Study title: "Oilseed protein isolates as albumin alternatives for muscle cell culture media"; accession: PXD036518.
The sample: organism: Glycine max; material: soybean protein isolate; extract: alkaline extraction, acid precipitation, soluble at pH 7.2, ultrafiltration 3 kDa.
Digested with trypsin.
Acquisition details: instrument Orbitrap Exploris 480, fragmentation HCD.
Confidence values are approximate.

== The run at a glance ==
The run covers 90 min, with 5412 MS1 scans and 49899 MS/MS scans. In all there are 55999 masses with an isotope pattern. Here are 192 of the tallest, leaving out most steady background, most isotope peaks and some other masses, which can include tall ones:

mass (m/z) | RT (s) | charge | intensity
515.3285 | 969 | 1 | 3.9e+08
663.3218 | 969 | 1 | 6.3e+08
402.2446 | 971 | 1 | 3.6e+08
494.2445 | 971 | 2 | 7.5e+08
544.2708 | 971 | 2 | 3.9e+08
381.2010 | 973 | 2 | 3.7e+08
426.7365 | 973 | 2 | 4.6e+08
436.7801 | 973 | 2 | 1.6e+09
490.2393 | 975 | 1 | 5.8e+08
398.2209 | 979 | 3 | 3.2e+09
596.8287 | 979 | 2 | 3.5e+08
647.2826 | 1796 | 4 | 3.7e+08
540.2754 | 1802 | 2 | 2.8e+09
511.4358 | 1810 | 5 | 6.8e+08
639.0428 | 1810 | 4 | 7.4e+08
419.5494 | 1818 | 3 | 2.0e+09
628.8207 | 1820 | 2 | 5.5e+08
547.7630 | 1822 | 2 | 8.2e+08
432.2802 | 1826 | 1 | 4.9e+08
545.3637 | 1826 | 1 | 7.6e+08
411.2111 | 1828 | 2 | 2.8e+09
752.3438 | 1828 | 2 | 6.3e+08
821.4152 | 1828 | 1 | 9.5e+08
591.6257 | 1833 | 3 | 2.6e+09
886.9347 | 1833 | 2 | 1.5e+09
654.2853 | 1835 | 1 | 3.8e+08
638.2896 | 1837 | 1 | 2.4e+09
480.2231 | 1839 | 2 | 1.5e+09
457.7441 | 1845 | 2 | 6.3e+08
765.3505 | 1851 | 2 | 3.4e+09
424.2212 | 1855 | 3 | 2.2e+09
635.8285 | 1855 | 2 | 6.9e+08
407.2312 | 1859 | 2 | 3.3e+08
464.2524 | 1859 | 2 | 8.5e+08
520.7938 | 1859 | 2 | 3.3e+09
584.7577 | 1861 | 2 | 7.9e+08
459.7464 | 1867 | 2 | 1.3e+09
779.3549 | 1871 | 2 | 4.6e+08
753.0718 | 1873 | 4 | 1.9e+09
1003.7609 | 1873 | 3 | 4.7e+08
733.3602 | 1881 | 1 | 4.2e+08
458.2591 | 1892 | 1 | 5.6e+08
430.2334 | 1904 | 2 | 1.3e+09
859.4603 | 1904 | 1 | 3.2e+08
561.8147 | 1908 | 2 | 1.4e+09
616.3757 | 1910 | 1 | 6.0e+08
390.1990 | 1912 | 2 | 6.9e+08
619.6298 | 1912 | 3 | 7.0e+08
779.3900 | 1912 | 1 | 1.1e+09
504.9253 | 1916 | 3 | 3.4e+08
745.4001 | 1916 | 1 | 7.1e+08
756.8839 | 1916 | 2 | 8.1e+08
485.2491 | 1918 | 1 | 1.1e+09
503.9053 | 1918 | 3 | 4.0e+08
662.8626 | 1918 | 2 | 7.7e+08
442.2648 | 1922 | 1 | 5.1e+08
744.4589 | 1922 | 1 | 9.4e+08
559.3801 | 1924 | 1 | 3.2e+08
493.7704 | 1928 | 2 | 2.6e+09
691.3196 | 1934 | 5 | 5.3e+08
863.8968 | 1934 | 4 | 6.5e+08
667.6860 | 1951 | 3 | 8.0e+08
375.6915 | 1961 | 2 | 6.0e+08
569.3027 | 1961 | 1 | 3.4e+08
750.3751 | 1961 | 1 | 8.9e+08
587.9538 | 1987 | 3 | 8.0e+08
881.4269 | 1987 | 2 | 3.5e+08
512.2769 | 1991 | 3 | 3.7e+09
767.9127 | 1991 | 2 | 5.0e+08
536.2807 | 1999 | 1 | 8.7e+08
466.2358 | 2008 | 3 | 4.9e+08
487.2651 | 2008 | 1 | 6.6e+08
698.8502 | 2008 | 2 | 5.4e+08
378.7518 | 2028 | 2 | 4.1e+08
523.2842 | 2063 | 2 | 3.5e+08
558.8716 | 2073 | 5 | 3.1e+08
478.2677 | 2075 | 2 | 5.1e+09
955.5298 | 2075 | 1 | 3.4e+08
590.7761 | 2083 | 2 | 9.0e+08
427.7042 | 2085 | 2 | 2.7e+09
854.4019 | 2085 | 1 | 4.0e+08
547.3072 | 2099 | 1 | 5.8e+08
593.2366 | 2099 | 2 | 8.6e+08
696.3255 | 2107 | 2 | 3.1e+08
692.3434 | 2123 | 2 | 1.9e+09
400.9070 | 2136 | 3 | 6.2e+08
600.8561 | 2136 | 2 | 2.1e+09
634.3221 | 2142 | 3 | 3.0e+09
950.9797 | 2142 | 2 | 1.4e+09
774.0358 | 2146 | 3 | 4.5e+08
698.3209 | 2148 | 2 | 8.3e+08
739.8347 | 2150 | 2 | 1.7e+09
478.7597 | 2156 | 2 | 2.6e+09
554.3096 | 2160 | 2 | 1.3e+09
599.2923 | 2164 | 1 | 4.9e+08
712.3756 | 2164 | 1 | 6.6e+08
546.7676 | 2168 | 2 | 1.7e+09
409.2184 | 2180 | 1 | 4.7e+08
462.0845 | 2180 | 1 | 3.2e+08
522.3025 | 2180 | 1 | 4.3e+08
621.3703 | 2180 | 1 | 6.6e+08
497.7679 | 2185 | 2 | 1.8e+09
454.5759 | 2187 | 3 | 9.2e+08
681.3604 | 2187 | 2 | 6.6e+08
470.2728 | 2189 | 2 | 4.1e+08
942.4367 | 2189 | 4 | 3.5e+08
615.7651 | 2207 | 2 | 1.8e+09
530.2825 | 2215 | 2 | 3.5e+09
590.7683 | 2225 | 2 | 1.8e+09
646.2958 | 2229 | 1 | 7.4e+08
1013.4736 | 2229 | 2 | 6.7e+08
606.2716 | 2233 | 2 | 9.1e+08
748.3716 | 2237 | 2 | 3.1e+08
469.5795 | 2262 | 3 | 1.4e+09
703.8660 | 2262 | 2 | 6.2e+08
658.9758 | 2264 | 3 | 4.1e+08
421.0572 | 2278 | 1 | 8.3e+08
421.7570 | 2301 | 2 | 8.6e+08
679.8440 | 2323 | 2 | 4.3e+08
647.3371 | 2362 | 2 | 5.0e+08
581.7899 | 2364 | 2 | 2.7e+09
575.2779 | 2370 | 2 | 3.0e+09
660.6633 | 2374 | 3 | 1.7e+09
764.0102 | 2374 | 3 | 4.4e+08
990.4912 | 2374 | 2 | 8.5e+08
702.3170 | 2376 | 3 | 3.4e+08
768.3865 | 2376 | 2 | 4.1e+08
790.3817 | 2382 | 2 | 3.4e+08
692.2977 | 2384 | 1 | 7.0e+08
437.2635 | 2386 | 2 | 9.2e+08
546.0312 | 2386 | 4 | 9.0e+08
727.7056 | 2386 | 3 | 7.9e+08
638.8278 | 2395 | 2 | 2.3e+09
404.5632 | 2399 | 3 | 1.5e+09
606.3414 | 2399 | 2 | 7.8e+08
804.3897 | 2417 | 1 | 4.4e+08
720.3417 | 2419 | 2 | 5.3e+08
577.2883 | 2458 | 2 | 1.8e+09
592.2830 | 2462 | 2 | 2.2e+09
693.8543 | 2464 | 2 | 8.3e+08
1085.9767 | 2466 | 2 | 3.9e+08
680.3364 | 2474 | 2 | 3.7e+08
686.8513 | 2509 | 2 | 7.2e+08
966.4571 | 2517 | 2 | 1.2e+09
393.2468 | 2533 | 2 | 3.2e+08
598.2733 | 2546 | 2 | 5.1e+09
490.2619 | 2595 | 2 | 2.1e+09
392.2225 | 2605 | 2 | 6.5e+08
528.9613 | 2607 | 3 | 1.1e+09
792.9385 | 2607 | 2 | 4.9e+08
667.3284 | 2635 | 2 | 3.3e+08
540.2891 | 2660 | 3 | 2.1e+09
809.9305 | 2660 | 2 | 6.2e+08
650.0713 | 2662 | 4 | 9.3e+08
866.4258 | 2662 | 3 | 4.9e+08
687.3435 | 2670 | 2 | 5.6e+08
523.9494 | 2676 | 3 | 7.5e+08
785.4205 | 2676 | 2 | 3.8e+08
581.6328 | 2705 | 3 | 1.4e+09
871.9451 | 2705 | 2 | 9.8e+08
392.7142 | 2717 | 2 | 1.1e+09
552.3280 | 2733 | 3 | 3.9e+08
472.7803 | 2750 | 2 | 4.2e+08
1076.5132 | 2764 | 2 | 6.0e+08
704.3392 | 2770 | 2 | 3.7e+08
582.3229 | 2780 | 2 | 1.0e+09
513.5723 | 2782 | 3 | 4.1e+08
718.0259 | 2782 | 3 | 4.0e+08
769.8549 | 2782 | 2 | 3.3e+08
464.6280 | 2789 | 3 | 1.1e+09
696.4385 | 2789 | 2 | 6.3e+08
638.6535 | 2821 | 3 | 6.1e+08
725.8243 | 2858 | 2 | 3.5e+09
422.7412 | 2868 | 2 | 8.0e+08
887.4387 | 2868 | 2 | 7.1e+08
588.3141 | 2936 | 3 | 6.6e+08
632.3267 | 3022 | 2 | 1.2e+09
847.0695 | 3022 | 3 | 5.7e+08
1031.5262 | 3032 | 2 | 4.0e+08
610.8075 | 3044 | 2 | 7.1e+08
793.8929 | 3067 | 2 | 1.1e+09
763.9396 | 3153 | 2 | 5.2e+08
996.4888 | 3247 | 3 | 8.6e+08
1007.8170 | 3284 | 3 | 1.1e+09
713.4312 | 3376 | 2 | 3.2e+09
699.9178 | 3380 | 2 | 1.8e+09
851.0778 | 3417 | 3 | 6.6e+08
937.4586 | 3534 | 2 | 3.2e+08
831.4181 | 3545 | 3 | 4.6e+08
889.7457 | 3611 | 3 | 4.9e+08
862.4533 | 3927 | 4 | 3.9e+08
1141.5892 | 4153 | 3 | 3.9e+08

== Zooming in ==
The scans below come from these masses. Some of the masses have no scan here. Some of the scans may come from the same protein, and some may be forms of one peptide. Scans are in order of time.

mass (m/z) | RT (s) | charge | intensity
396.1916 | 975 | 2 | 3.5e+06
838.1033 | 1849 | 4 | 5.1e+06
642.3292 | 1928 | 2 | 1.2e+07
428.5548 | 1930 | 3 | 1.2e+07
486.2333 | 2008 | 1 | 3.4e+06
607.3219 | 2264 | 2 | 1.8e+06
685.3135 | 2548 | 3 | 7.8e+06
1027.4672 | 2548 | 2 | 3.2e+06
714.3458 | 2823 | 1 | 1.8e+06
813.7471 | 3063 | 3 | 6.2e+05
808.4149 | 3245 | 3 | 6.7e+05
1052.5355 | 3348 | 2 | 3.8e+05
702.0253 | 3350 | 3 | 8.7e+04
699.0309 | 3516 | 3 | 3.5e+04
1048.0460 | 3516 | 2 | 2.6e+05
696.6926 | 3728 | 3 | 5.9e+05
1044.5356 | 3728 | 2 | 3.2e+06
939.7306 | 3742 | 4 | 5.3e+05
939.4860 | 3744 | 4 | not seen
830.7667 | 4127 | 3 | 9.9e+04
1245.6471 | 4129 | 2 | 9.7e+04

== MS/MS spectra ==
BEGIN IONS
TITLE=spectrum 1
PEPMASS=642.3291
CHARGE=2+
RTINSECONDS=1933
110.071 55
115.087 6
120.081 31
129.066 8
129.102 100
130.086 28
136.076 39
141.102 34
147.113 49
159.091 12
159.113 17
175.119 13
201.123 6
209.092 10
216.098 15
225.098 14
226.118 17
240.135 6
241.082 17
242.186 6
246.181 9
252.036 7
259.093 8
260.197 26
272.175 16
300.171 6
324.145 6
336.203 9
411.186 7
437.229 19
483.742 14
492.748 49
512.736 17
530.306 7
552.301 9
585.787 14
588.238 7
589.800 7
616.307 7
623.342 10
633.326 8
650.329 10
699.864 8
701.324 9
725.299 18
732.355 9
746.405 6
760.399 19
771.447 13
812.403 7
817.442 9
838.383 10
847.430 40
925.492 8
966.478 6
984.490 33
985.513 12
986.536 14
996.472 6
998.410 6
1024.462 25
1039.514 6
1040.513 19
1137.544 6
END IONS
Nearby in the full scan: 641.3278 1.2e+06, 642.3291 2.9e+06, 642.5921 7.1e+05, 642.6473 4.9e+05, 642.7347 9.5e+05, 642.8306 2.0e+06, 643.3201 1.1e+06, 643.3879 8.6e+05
Assignments: 147.113 y1; 260.197 y2; 552.301 y4; 623.342 y5; 760.399 y6; 847.430 y7; 984.490 y8; 492.748 y8++; 585.787 y9++; 300.171 b2; 437.229 b3; 732.355 b6; 1024.462 b8; 512.736 b8++; 1137.544 b9; 129.102 y1-H2O; 130.086 y1-NH3; 242.186 y2-H2O; 966.478 y8-H2O; 483.742 y8-H2O++; 272.175 a2; 996.472 a8; 633.326 prec-H2O++; 225.098 internal HS; 324.145 internal WH; 110.071 imm(H); 136.076 imm(Y); 159.091 imm(W)
Sequence: LWHSHAYEIK (very high)

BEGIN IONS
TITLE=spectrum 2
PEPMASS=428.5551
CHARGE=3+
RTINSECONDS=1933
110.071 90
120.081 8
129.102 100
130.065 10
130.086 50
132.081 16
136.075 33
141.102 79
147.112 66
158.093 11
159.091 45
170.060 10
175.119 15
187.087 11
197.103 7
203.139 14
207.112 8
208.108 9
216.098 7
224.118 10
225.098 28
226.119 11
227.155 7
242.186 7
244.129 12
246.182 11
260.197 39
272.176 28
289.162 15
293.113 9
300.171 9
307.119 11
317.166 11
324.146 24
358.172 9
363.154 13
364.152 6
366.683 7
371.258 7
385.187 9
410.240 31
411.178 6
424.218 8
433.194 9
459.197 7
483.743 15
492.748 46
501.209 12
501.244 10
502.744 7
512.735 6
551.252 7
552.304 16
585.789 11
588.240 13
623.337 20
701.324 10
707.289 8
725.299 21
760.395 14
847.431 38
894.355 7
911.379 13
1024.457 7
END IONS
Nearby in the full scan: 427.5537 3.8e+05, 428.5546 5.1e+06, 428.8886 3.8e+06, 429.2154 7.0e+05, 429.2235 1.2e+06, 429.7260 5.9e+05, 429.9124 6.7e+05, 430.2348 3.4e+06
The same neutral mass as scan 1, in a different charge state and at about the same time. The peaks in common include that scan's y1, y2, y4, y5, y6, y7, y8++ and y9++.
Assignments: 147.112 y1; 260.197 y2; 552.304 y4; 623.337 y5; 760.395 y6; 847.431 y7; 424.218 y7++; 492.748 y8++; 585.789 y9++; 300.171 b2; 366.683 b6++; 1024.457 b8; 512.735 b8++; 129.102 y1-H2O; 130.086 y1-NH3; 242.186 y2-H2O; 483.743 y8-H2O++; 272.176 a2; 197.103 internal HS-CO; 225.098 internal HS; 293.113 internal YE; 324.146 internal WH; 364.152 internal AYE; 411.178 internal WHS; 433.194 internal HSHA; 459.197 internal SHAY; 501.209 internal HAYE; 110.071 imm(H); 136.075 imm(Y); 159.091 imm(W)
Sequence: LWHSHAYEIK (very high)

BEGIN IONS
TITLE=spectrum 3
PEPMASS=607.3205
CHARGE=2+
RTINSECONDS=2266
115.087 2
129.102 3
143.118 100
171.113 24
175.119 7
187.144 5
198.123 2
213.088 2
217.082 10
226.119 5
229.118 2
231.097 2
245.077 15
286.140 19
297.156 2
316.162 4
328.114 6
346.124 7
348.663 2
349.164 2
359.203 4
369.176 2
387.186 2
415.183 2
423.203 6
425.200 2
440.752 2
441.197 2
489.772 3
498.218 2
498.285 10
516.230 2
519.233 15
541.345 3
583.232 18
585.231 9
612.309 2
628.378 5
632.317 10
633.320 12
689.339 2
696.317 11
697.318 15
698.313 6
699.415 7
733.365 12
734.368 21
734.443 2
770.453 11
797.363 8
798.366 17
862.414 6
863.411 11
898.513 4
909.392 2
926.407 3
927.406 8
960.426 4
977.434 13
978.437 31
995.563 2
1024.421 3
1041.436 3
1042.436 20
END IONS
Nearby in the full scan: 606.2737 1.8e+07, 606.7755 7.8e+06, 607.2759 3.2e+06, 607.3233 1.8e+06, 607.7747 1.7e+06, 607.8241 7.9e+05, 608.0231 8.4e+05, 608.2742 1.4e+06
Assignments: 175.119 y1; 541.345 y5; 628.378 y6; 699.415 y7; 770.453 y8; 898.513 y9; 995.563 y10; 498.285 y10++; 440.752 y9-H2O++; 489.772 y10-NH3++
Sequence: MSPQAASPGLVR (high)

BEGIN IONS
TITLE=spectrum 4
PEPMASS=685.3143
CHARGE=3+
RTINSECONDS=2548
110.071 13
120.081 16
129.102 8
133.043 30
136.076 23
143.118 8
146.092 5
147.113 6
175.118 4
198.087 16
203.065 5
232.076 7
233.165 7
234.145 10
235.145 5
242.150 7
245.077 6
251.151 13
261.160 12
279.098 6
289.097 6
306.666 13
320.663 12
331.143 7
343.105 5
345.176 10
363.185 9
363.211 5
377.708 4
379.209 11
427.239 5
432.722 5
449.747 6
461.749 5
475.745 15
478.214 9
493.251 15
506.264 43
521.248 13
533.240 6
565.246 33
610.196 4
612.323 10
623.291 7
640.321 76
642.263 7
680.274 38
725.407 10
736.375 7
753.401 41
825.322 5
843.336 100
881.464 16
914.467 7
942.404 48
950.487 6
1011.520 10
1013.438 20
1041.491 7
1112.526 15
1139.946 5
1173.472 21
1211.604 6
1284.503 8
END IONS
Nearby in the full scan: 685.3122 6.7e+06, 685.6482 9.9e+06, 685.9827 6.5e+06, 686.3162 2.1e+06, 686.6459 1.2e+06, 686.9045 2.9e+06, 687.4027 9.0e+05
Assignments: 147.113 y1; 234.145 y2; 363.185 y3; 478.214 y4; 565.246 y5; 680.274 y6; 843.336 y7; 942.404 y8; 1013.438 y9; 1173.472 y10; 251.151 b2; 379.209 b3; 493.251 b4; 640.321 b5; 320.663 b5++; 753.401 b6; 881.464 b7; 1041.491 b8; 521.248 b8++; 1112.526 b9; 1211.604 b10; 129.102 y1-H2O; 345.176 y3-H2O; 825.322 y7-H2O; 1284.503 y11-NH3; 642.263 y11-H2O++; 623.291 b5-NH3; 736.375 b6-NH3; 432.722 b7-NH3++; 612.323 a5; 725.407 a6; 203.065 internal DS; 232.076 internal C(+57.02)A; 233.165 internal FI-CO; 242.150 internal IQ; 245.077 internal DE; 261.160 internal FI; 279.098 internal YD; 289.097 internal QC(+57.02); 331.143 internal C(+57.02)AV; 110.071 imm(H); 120.081 imm(F); 133.043 imm(C(cam)); 136.076 imm(Y)
Sequence: LHQNFIQC(+57.02)AVYDSDESK (very high)

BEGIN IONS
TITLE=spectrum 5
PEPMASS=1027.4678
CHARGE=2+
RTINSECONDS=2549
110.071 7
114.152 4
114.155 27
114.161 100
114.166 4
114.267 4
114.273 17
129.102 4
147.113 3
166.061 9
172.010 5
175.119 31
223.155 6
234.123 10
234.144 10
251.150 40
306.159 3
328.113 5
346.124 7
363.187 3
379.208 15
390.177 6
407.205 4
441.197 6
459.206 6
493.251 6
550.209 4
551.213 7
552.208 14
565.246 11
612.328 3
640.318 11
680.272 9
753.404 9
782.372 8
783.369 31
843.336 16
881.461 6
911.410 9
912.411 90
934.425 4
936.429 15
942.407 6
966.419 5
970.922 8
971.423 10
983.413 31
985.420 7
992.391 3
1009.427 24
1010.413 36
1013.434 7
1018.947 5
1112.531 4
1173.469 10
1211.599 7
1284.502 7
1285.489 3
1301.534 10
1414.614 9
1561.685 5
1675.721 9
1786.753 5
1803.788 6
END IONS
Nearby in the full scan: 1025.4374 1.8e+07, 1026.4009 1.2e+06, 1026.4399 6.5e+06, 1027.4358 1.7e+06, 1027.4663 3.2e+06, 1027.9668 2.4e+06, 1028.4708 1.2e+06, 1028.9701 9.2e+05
Same neutral mass as scan 4, at another charge and at about the same time. Recurring here: scan 4's y2, y3, y5, y6, y7, y8, y9 and y10.
Assignments: 147.113 y1; 234.144 y2; 363.187 y3; 565.246 y5; 680.272 y6; 843.336 y7; 942.407 y8; 1013.434 y9; 1173.469 y10; 1301.534 y11; 1414.614 y12; 1561.685 y13; 1675.721 y14; 1803.788 y15; 970.922 y16++; 251.150 b2; 379.208 b3; 493.251 b4; 640.318 b5; 753.404 b6; 881.461 b7; 1112.531 b9; 1211.599 b10; 129.102 y1-H2O; 1284.502 y11-NH3; 1786.753 y15-NH3; 223.155 a2; 612.328 a5; 1018.947 prec-NH3++; 390.177 internal QNF; 110.071 imm(H); 971.423 y16++ iso1
Sequence: LHQNFIQC(+57.02)AVYDSDESK (very high)

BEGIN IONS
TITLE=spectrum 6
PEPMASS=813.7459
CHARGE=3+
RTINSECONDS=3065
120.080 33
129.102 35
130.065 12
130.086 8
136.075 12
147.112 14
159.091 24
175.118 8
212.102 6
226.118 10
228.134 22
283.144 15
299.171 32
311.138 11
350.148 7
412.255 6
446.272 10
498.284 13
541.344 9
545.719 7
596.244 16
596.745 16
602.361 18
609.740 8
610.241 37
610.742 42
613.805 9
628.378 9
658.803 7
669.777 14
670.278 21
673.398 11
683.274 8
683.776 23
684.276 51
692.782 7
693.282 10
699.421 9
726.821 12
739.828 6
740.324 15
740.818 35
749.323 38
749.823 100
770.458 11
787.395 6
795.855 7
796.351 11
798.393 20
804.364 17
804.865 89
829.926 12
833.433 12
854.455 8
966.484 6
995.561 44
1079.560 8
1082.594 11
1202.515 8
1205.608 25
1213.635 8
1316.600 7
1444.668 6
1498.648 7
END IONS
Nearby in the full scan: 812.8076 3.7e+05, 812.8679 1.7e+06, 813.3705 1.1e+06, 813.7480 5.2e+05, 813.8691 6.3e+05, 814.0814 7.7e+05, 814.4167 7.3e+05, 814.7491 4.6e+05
Compared with scan 3, the neutral mass is about 1225.59 Da heavier. Shared peaks include scan 3's y1, y5, y6, y7, y8, y10 and y10++.
Assignments: 175.118 y1; 541.344 y5; 628.378 y6; 699.421 y7; 770.458 y8; 995.561 y10; 498.284 y10++; 1082.594 y11; 1213.635 y12; 798.393 b8; 966.484 b10; 1079.560 b11; 613.805 b12++; 1444.668 b14
Sequence: GDRLPMGAPALM(+15.99)MSPQAASPGLVR (high)

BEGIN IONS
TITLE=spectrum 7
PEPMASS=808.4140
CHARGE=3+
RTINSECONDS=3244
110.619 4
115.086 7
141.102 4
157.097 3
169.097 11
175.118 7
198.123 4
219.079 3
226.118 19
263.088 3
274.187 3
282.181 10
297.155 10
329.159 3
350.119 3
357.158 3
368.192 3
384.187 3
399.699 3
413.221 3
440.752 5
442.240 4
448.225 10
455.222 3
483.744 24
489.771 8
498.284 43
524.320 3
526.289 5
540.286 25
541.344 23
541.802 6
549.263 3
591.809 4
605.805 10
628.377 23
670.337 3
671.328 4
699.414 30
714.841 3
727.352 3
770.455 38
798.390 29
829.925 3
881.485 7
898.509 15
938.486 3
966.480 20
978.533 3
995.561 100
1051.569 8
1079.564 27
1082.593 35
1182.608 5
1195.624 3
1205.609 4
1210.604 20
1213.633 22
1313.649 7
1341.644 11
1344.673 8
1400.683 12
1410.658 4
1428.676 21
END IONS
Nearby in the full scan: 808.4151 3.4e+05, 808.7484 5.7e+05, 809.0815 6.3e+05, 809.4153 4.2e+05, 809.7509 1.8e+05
Against scan 6, the neutral mass is about 16.00 Da lighter. Recurring here: scan 6's y5, y6, y7, y8, y10, y10++, y11 and y12. Shifted by that mass, divided by the ion's charge: that scan's b12++ to 605.805, b14 to 1428.676.
Assignments: 175.118 y1; 274.187 y2; 541.344 y5; 628.377 y6; 699.414 y7; 770.455 y8; 898.509 y9; 995.561 y10; 498.284 y10++; 1082.593 y11; 541.802 y11++; 1213.633 y12; 1344.673 y13; 329.159 b3; 442.240 b4; 670.337 b6; 727.352 b7; 798.390 b8; 399.699 b8++; 448.225 b9++; 966.480 b10; 483.744 b10++; 1079.564 b11; 540.286 b11++; 1210.604 b12; 605.805 b12++; 1341.644 b13; 671.328 b13++; 1428.676 b14; 714.841 b14++; 524.320 y5-NH3; 881.485 y9-NH3; 440.752 y9-H2O++; 978.533 y10-NH3; 489.771 y10-NH3++; 1195.624 y12-H2O; 1410.658 b14-H2O; 938.486 a10; 1051.569 a11; 1182.608 a12; 1313.649 a13; 1400.683 a14; 141.102 internal AP-CO; 169.097 internal AP; 198.123 internal PQ-CO; 219.079 internal MS; 226.118 internal PQ; 263.088 internal MM; 282.181 internal PAL; 297.155 internal PQA; 350.119 internal MMS; 357.158 internal PMGA; 368.192 internal PQAA; 384.187 internal SPQA; 413.221 internal PALM; 455.222 internal PQAAS
Sequence: GDRLPMGAPALMMSPQAASPGLVR (very high)

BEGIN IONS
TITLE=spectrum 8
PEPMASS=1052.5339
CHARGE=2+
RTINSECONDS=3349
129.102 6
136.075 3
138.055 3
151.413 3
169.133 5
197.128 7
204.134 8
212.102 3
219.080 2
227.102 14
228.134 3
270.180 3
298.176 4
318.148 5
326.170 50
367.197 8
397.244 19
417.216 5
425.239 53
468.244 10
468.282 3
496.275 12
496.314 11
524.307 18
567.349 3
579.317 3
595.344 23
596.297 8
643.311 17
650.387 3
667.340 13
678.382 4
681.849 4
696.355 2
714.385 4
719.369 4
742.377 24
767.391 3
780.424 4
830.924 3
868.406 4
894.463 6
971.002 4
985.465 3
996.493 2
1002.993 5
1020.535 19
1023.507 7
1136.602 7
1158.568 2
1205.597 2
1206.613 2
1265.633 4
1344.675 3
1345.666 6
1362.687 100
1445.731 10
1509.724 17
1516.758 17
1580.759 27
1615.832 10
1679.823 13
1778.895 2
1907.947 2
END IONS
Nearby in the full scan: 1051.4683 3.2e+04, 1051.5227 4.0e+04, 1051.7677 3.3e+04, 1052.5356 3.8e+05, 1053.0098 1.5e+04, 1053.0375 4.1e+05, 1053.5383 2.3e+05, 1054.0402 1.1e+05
Assignments: 204.134 y2; 367.197 y3; 468.244 y4; 596.297 y5; 667.340 y6; 780.424 y7; 894.463 y8; 1023.507 y9; 1136.602 y10; 1265.633 y11; 1362.687 y12; 681.849 y12++; 1509.724 y13; 1580.759 y14; 1679.823 y15; 1778.895 y16; 1907.947 y17; 1002.993 y18++; 197.128 b2; 326.170 b3; 425.239 b4; 524.307 b5; 595.344 b6; 742.377 b7; 129.102 y1-H2O; 1344.675 y12-H2O; 1345.666 y12-NH3; 1445.731 y13-CH4SO; 1516.758 y14-CH4SO; 1615.832 y15-CH4SO; 971.002 y18-CH4SO++; 678.382 b7-CH4SO; 169.133 a2; 298.176 a3; 397.244 a4; 496.314 a5; 567.349 a6; 714.385 a7; 1020.535 prec-CH4SO++; 219.080 internal AM(+15.99); 227.102 internal PE; 228.134 internal NL; 270.180 internal VVA; 318.148 internal VAM(+15.99); 417.216 internal VVAM(+15.99); 496.275 internal PEVVA; 643.311 internal PEVVAM(+15.99); 696.355 internal PELENL; 136.075 imm(Y)
Sequence: VPEVVAM(+15.99)PELENLAQTYGK (very high)

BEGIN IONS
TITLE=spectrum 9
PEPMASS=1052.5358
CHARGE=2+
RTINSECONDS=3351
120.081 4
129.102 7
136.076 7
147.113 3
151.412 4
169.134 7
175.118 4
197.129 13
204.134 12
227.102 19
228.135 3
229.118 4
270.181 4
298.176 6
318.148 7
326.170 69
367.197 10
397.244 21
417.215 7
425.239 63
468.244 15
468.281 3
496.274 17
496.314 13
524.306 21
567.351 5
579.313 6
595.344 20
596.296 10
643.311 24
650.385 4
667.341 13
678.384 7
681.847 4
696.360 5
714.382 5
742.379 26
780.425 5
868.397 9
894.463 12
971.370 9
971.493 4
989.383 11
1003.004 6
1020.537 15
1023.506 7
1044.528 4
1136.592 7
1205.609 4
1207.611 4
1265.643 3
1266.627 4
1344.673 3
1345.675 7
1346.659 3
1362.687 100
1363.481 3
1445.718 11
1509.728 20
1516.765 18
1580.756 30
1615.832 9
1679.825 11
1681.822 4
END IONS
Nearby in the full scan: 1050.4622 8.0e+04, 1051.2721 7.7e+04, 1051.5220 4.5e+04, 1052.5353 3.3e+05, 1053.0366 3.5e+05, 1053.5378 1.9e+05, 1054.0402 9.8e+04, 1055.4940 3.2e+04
The same precursor as scan 8 and at about the same time. Shared peaks include scan 8's y10, y11, y12, y12++, y13, y14, y15 and y18++.
Assignments: 147.113 y1; 204.134 y2; 367.197 y3; 468.244 y4; 667.341 y6; 780.425 y7; 894.463 y8; 1023.506 y9; 1136.592 y10; 1265.643 y11; 1362.687 y12; 681.847 y12++; 1509.728 y13; 1580.756 y14; 1679.825 y15; 1003.004 y18++; 197.129 b2; 326.170 b3; 425.239 b4; 524.306 b5; 595.344 b6; 742.379 b7; 129.102 y1-H2O; 1344.673 y12-H2O; 1445.718 y13-CH4SO; 1516.765 y14-CH4SO; 1615.832 y15-CH4SO; 678.384 b7-CH4SO; 169.134 a2; 298.176 a3; 397.244 a4; 496.314 a5; 567.351 a6; 714.382 a7; 1020.537 prec-CH4SO++; 227.102 internal PE; 228.135 internal NL; 229.118 internal EV; 270.181 internal VVA; 318.148 internal VAM(+15.99); 417.215 internal VVAM(+15.99); 496.274 internal PEVVA; 643.311 internal PEVVAM(+15.99); 696.360 internal PELENL; 136.076 imm(Y)
Sequence: VPEVVAM(+15.99)PELENLAQTYGK (very high)

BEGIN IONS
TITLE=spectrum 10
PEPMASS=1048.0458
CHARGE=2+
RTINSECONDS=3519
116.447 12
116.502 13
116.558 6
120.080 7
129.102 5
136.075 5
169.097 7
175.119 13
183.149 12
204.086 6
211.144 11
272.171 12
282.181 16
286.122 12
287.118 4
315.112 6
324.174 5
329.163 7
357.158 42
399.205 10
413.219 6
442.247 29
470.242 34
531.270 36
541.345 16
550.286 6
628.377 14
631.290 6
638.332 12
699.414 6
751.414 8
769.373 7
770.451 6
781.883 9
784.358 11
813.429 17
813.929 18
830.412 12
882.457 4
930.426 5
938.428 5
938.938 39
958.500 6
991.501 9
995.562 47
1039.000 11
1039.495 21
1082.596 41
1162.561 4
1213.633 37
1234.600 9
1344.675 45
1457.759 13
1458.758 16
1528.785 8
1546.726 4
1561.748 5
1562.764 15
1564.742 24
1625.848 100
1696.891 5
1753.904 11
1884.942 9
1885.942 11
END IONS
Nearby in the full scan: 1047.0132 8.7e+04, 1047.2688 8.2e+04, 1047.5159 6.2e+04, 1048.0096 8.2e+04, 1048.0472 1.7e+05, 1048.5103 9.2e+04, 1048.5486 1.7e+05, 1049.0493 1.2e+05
Relative to scan 7, the neutral mass is about 328.14 Da lighter. Recurring here: that scan's y5, y6, y7, y8, y10, y11, y12 and y13. Moved by the same mass: scan 7's b7 to 399.205 (b4 here), b8 to 470.242 (b5 here), b10 to 638.332 (b7 here), b11 to 751.414 (b8 here), b12 to 882.457 (b9 here).
Assignments: 175.119 y1; 541.345 y5; 628.377 y6; 699.414 y7; 770.451 y8; 995.562 y10; 1082.596 y11; 1213.633 y12; 1344.675 y13; 1457.759 y14; 1528.785 y15; 1625.848 y16; 813.429 y16++; 1696.891 y17; 1753.904 y18; 1884.942 y19; 991.501 y20++; 211.144 b2; 399.205 b4; 470.242 b5; 638.332 b7; 751.414 b8; 882.457 b9; 324.174 b3-H2O; 183.149 a2; 442.247 a5; 169.097 internal AP; 282.181 internal PAL; 286.122 internal PMG; 357.158 internal PMGA; 413.219 internal PALM; 631.290 internal PALMMS; 813.929 y16++ iso1; 1458.758 y14 iso1; 1885.942 y19 iso1
Sequence: LPMGAPALMMSPQAASPGLVR (very high)

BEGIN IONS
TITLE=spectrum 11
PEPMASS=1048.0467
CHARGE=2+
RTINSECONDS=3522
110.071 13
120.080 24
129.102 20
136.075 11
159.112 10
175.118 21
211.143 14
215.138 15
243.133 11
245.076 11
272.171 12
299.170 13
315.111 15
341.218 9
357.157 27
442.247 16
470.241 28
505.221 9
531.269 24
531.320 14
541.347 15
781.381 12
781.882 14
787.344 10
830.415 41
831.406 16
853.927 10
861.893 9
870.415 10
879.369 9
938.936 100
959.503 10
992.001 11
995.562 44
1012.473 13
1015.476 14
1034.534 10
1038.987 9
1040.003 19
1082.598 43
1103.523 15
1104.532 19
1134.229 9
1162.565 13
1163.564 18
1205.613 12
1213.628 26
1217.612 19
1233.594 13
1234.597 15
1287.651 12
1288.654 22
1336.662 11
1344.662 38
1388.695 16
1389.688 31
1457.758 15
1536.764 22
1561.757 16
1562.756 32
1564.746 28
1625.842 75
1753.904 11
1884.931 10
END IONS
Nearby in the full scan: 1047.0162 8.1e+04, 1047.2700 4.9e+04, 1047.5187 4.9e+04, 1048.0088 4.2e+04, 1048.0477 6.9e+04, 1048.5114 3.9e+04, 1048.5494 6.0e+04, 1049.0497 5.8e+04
Same precursor as scan 10 and at about the same time. Recurring here: scan 10's y10, y11, y12, y13, y14, y16, y18 and y19.
Assignments: 175.118 y1; 541.347 y5; 995.562 y10; 1082.598 y11; 1213.628 y12; 1344.662 y13; 1457.758 y14; 1625.842 y16; 1753.904 y18; 1884.931 y19; 211.143 b2; 470.241 b5; 442.247 a5; 357.157 internal PMGA
Sequence: LPMGAPALMMSPQAASPGLVR (very high)

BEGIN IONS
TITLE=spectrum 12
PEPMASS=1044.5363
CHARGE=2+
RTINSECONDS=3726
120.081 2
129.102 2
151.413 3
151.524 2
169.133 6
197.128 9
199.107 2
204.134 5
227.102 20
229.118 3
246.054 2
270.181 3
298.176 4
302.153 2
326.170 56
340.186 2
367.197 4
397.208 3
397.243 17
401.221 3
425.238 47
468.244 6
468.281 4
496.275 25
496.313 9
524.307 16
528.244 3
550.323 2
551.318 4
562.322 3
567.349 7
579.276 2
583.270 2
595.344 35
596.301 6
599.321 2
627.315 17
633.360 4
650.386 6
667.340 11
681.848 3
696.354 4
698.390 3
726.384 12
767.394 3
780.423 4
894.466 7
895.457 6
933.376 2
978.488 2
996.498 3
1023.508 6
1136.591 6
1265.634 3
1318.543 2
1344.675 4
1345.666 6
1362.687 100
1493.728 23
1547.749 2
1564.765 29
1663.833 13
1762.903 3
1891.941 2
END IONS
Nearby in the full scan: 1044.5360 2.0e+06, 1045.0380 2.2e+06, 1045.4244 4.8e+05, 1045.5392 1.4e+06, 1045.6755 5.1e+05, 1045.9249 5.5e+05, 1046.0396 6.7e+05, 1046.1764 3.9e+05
Relative to scan 8, the neutral mass is about 16.00 Da lighter. Recurring here: that scan's y6, y7, y8, y9, y10, y11, y12 and y12++. Moved by the same mass: scan 8's b7 to 726.384, y13 to 1493.728, y14 to 1564.765, y15 to 1663.833, y16 to 1762.903.
Assignments: 204.134 y2; 367.197 y3; 468.244 y4; 596.301 y5; 667.340 y6; 780.423 y7; 894.466 y8; 1023.508 y9; 1136.591 y10; 1265.634 y11; 1362.687 y12; 681.848 y12++; 1493.728 y13; 1564.765 y14; 1663.833 y15; 1762.903 y16; 1891.941 y17; 197.128 b2; 326.170 b3; 425.238 b4; 524.307 b5; 595.344 b6; 726.384 b7; 129.102 y1-H2O; 579.276 y5-NH3; 1344.675 y12-H2O; 1345.666 y12-NH3; 1547.749 y14-NH3; 169.133 a2; 298.176 a3; 397.243 a4; 496.313 a5; 567.349 a6; 698.390 a7; 199.107 internal PE-CO; 227.102 internal PE; 229.118 internal EV; 270.181 internal VVA; 302.153 internal VAM; 340.186 internal PEL; 401.221 internal VVAM; 496.275 internal PEVVA; 583.270 internal PELEN; 627.315 internal PEVVAM; 696.354 internal PELENL
Sequence: VPEVVAMPELENLAQTYGK (very high)

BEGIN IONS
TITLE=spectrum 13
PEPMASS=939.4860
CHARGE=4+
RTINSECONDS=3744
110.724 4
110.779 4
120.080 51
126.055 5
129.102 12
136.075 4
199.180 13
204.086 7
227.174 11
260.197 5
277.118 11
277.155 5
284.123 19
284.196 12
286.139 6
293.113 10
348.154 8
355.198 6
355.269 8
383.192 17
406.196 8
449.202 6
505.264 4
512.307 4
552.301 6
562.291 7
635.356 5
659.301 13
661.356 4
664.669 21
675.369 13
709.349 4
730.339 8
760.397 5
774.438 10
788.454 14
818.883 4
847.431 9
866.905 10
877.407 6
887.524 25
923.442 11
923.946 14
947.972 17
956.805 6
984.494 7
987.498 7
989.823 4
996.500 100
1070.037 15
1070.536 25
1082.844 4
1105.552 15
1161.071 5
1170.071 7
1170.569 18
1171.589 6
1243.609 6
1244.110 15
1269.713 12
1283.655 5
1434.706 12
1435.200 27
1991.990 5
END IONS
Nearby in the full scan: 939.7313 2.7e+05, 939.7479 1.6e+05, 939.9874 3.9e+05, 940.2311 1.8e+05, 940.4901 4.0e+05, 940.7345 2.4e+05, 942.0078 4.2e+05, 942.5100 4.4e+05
Against scan 1, the neutral mass is about 2471.27 Da heavier. Shared peaks include that scan's y2, y4, y6, y7 and y8.
Assignments: 260.197 y2; 552.301 y4; 760.397 y6; 847.431 y7; 984.494 y8; 1170.569 y9; 1283.655 y10; 947.972 y15++; 1991.990 y16; 996.500 y16++; 664.669 y16+++; 1070.037 y17++; 1105.552 y18++; 1170.071 y19++; 1243.609 y20++; 1434.706 y24++; 956.805 y24+++; 989.823 y25+++; 227.174 b2; 284.196 b3; 512.307 b5; 675.369 b6; 788.454 b7; 887.524 b8; 1269.713 b12; 129.102 y1-H2O; 987.498 y16-H2O++; 1161.071 y19-H2O++; 199.180 a2; 277.118 internal FE; 277.155 internal YI; 284.123 internal PAD; 286.139 internal GVE; 293.113 internal EY; 348.154 internal FEA; 383.192 internal VPAD; 406.196 internal EYI; 449.202 internal GVEY; 505.264 internal VEYI; 659.301 internal PADVFE; 709.349 internal PPEEQK; 120.080 imm(F); 136.075 imm(Y); 1070.536 y17++ iso1; 1244.110 y20++ iso1; 1435.200 y24++ iso1
Sequence: LLGVEYIVPADVFEAFPPEEQKLWHSHAYEIK (very high)

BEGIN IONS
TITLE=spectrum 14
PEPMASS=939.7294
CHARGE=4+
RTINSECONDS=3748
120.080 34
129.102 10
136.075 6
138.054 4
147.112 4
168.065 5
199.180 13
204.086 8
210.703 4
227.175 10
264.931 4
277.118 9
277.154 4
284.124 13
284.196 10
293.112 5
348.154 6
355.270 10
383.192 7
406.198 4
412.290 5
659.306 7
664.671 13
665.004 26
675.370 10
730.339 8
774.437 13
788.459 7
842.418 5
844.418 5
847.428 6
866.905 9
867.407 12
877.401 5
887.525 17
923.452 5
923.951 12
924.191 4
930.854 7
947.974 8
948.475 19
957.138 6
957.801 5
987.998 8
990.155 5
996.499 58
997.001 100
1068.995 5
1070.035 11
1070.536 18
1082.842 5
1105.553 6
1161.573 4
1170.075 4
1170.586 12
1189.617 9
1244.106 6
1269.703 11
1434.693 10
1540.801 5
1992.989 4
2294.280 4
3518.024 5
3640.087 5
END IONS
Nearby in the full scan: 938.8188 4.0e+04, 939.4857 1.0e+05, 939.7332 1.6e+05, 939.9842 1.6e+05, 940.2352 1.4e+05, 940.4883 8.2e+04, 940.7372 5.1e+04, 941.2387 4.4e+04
Compared with scan 13, this peptide measures about 0.97 Da heavier. Recurring here: scan 13's b2, b3, b6, b7, b8, b12, y7 and y9. Shifted by that mass, divided by the ion's charge: scan 13's y15++ to 948.475, y16 to 1992.989, y16++ to 997.001, y16+++ to 665.004, y17++ to 1070.536.
Assignments: 147.112 y1; 847.428 y7; 1170.586 y9; 1540.801 y12; 948.475 y15++; 1992.989 y16; 997.001 y16++; 665.004 y16+++; 1070.536 y17++; 1244.106 y20++; 957.138 y24+++; 990.155 y25+++; 227.175 b2; 284.196 b3; 675.370 b6; 788.459 b7; 887.525 b8; 1269.703 b12; 129.102 y1-H2O; 987.998 y16-H2O++; 1161.573 y19-H2O++; 199.180 a2; 277.118 internal FE; 277.154 internal YI; 284.124 internal PAD; 293.112 internal EY; 348.154 internal FEA; 383.192 internal VPAD; 406.198 internal EYI; 659.306 internal PADVFE; 120.080 imm(F); 136.075 imm(Y)
Sequence: LLGVEYIVPADVFEAFPPEEQ(+0.98)KLWHSHAYEIK (moderate)

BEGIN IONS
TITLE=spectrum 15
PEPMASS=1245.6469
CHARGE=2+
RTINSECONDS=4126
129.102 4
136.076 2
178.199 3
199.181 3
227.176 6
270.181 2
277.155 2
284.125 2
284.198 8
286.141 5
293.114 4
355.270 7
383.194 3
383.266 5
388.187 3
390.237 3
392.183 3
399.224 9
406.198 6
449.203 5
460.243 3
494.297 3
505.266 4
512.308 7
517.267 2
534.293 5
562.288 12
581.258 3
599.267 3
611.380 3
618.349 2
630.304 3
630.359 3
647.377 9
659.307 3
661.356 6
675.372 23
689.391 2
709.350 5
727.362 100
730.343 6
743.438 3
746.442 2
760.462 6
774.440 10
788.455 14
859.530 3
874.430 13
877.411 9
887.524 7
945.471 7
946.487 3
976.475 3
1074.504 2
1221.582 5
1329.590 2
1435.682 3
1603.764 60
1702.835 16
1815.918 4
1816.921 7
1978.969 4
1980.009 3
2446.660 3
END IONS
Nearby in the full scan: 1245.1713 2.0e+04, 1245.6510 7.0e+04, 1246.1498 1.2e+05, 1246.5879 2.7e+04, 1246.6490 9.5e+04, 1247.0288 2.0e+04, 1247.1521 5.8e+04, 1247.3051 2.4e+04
Compared with scan 13, the neutral mass is about 1264.64 Da lighter. Shared peaks include that scan's b2, b3, b5, b6, b7 and b8. Shifted by that mass: scan 13's y16 to 727.362 (y6 here).
Assignments: 630.304 y5; 727.362 y6; 874.430 y7; 945.471 y8; 1074.504 y9; 1221.582 y10; 1435.682 y12; 1603.764 y14; 1702.835 y15; 1815.918 y16; 1978.969 y17; 227.176 b2; 284.198 b3; 383.266 b4; 512.308 b5; 675.372 b6; 788.455 b7; 887.524 b8; 129.102 y1-H2O; 709.350 y6-H2O; 494.297 b5-H2O; 199.181 a2; 355.270 a4; 647.377 a6; 760.462 a7; 859.530 a8; 270.181 internal LGV; 277.155 internal YI; 284.125 internal PAD; 286.141 internal GVE; 293.114 internal EY; 383.194 internal VPAD; 388.187 internal EYI-H2O; 392.183 internal VEY; 399.224 internal LGVE; 406.198 internal EYI; 449.203 internal GVEY; 505.266 internal VEYI; 581.258 internal PPEEQ; 659.307 internal PADVFE; 136.076 imm(Y); 1816.921 y16 iso1
Sequence: LLGVEYIVPADVFEAFPPEEQK (very high)

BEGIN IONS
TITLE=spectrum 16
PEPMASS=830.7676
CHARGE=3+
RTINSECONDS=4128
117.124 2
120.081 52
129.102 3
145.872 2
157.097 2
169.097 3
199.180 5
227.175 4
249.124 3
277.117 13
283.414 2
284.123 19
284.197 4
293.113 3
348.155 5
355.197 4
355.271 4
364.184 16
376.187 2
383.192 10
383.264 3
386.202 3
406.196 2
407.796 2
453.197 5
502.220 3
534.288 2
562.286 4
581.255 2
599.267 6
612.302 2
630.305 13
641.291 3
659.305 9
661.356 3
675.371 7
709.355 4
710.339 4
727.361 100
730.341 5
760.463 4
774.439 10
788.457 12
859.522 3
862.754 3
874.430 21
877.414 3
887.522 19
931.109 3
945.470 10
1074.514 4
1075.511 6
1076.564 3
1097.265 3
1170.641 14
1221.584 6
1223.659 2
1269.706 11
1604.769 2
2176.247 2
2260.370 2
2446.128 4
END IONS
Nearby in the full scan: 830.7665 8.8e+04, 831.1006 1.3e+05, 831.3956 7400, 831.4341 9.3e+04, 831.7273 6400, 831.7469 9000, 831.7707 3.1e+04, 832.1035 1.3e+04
The same neutral mass as scan 15, at another charge and at about the same time. Shared peaks include scan 15's b7, b8, y5, y6, y7, y8, y9 and y10.
Assignments: 630.305 y5; 727.361 y6; 364.184 y6++; 874.430 y7; 945.470 y8; 1074.514 y9; 1221.584 y10; 227.175 b2; 284.197 b3; 383.264 b4; 675.371 b6; 788.457 b7; 887.522 b8; 1170.641 b11; 1269.706 b12; 129.102 y1-H2O; 386.202 y3-H2O; 612.302 y5-H2O; 709.355 y6-H2O; 710.339 y6-NH3; 199.180 a2; 355.271 a4; 760.463 a7; 859.522 a8; 157.097 internal GV; 169.097 internal PA; 249.124 internal FE-CO; 277.117 internal FE; 284.123 internal PAD; 293.113 internal EY; 348.155 internal FEA; 376.187 internal VFE; 383.192 internal VPAD; 406.196 internal EYI; 453.197 internal PPEE; 581.255 internal PPEEQ; 659.305 internal PADVFE; 120.081 imm(F)
Sequence: LLGVEYIVPADVFEAFPPEEQK (very high)

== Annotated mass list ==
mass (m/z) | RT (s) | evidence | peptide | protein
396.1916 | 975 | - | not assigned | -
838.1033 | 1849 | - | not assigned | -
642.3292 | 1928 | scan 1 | LWHSHAYEIK | Uncharacterized protein (C6SWV3)
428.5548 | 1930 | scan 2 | LWHSHAYEIK | Uncharacterized protein (C6SWV3)
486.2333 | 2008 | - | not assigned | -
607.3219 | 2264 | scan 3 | MSPQAASPGLVR | Uncharacterized protein (C6SWV3)
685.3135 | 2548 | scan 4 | LHQNFIQC(+57.02)AVYDSDESK | Uncharacterized protein (C6SWV3)
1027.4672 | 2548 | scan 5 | LHQNFIQC(+57.02)AVYDSDESK | Uncharacterized protein (C6SWV3)
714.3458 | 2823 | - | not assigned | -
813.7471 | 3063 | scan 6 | GDRLPMGAPALM(+15.99)MSPQAASPGLVR | Uncharacterized protein (C6SWV3)
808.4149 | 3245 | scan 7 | GDRLPMGAPALMMSPQAASPGLVR | Uncharacterized protein (C6SWV3)
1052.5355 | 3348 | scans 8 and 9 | VPEVVAM(+15.99)PELENLAQTYGK | Uncharacterized protein (C6SWV3)
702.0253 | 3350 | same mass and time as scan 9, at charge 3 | VPEVVAM(+15.99)PELENLAQTYGK | Uncharacterized protein (C6SWV3)
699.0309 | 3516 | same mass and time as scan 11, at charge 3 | LPMGAPALMMSPQAASPGLVR | Uncharacterized protein (C6SWV3)
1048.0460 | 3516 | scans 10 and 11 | LPMGAPALMMSPQAASPGLVR | Uncharacterized protein (C6SWV3)
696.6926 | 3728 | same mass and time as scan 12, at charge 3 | VPEVVAMPELENLAQTYGK | Uncharacterized protein (C6SWV3)
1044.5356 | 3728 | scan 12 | VPEVVAMPELENLAQTYGK | Uncharacterized protein (C6SWV3)
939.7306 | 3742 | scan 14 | LLGVEYIVPADVFEAFPPEEQ(+0.98)KLWHSHAYEIK (uncertain) | Uncharacterized protein (C6SWV3), if the peptide is right
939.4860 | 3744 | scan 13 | LLGVEYIVPADVFEAFPPEEQKLWHSHAYEIK | Uncharacterized protein (C6SWV3)
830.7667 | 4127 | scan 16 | LLGVEYIVPADVFEAFPPEEQK | Uncharacterized protein (C6SWV3)
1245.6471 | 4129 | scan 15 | LLGVEYIVPADVFEAFPPEEQK | Uncharacterized protein (C6SWV3)

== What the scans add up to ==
- Scans 1, 2, 3, 4, 5, 6, 7, 8, 9, 10, 11, 12, 13, 15 and 16: 8 peptides of Uncharacterized protein (LOC100305847, C6SWV3). These scans cover residues 74-90, 93-124, 133-151 and 161-184 of its 245 residues. Scan 14 may belong here too.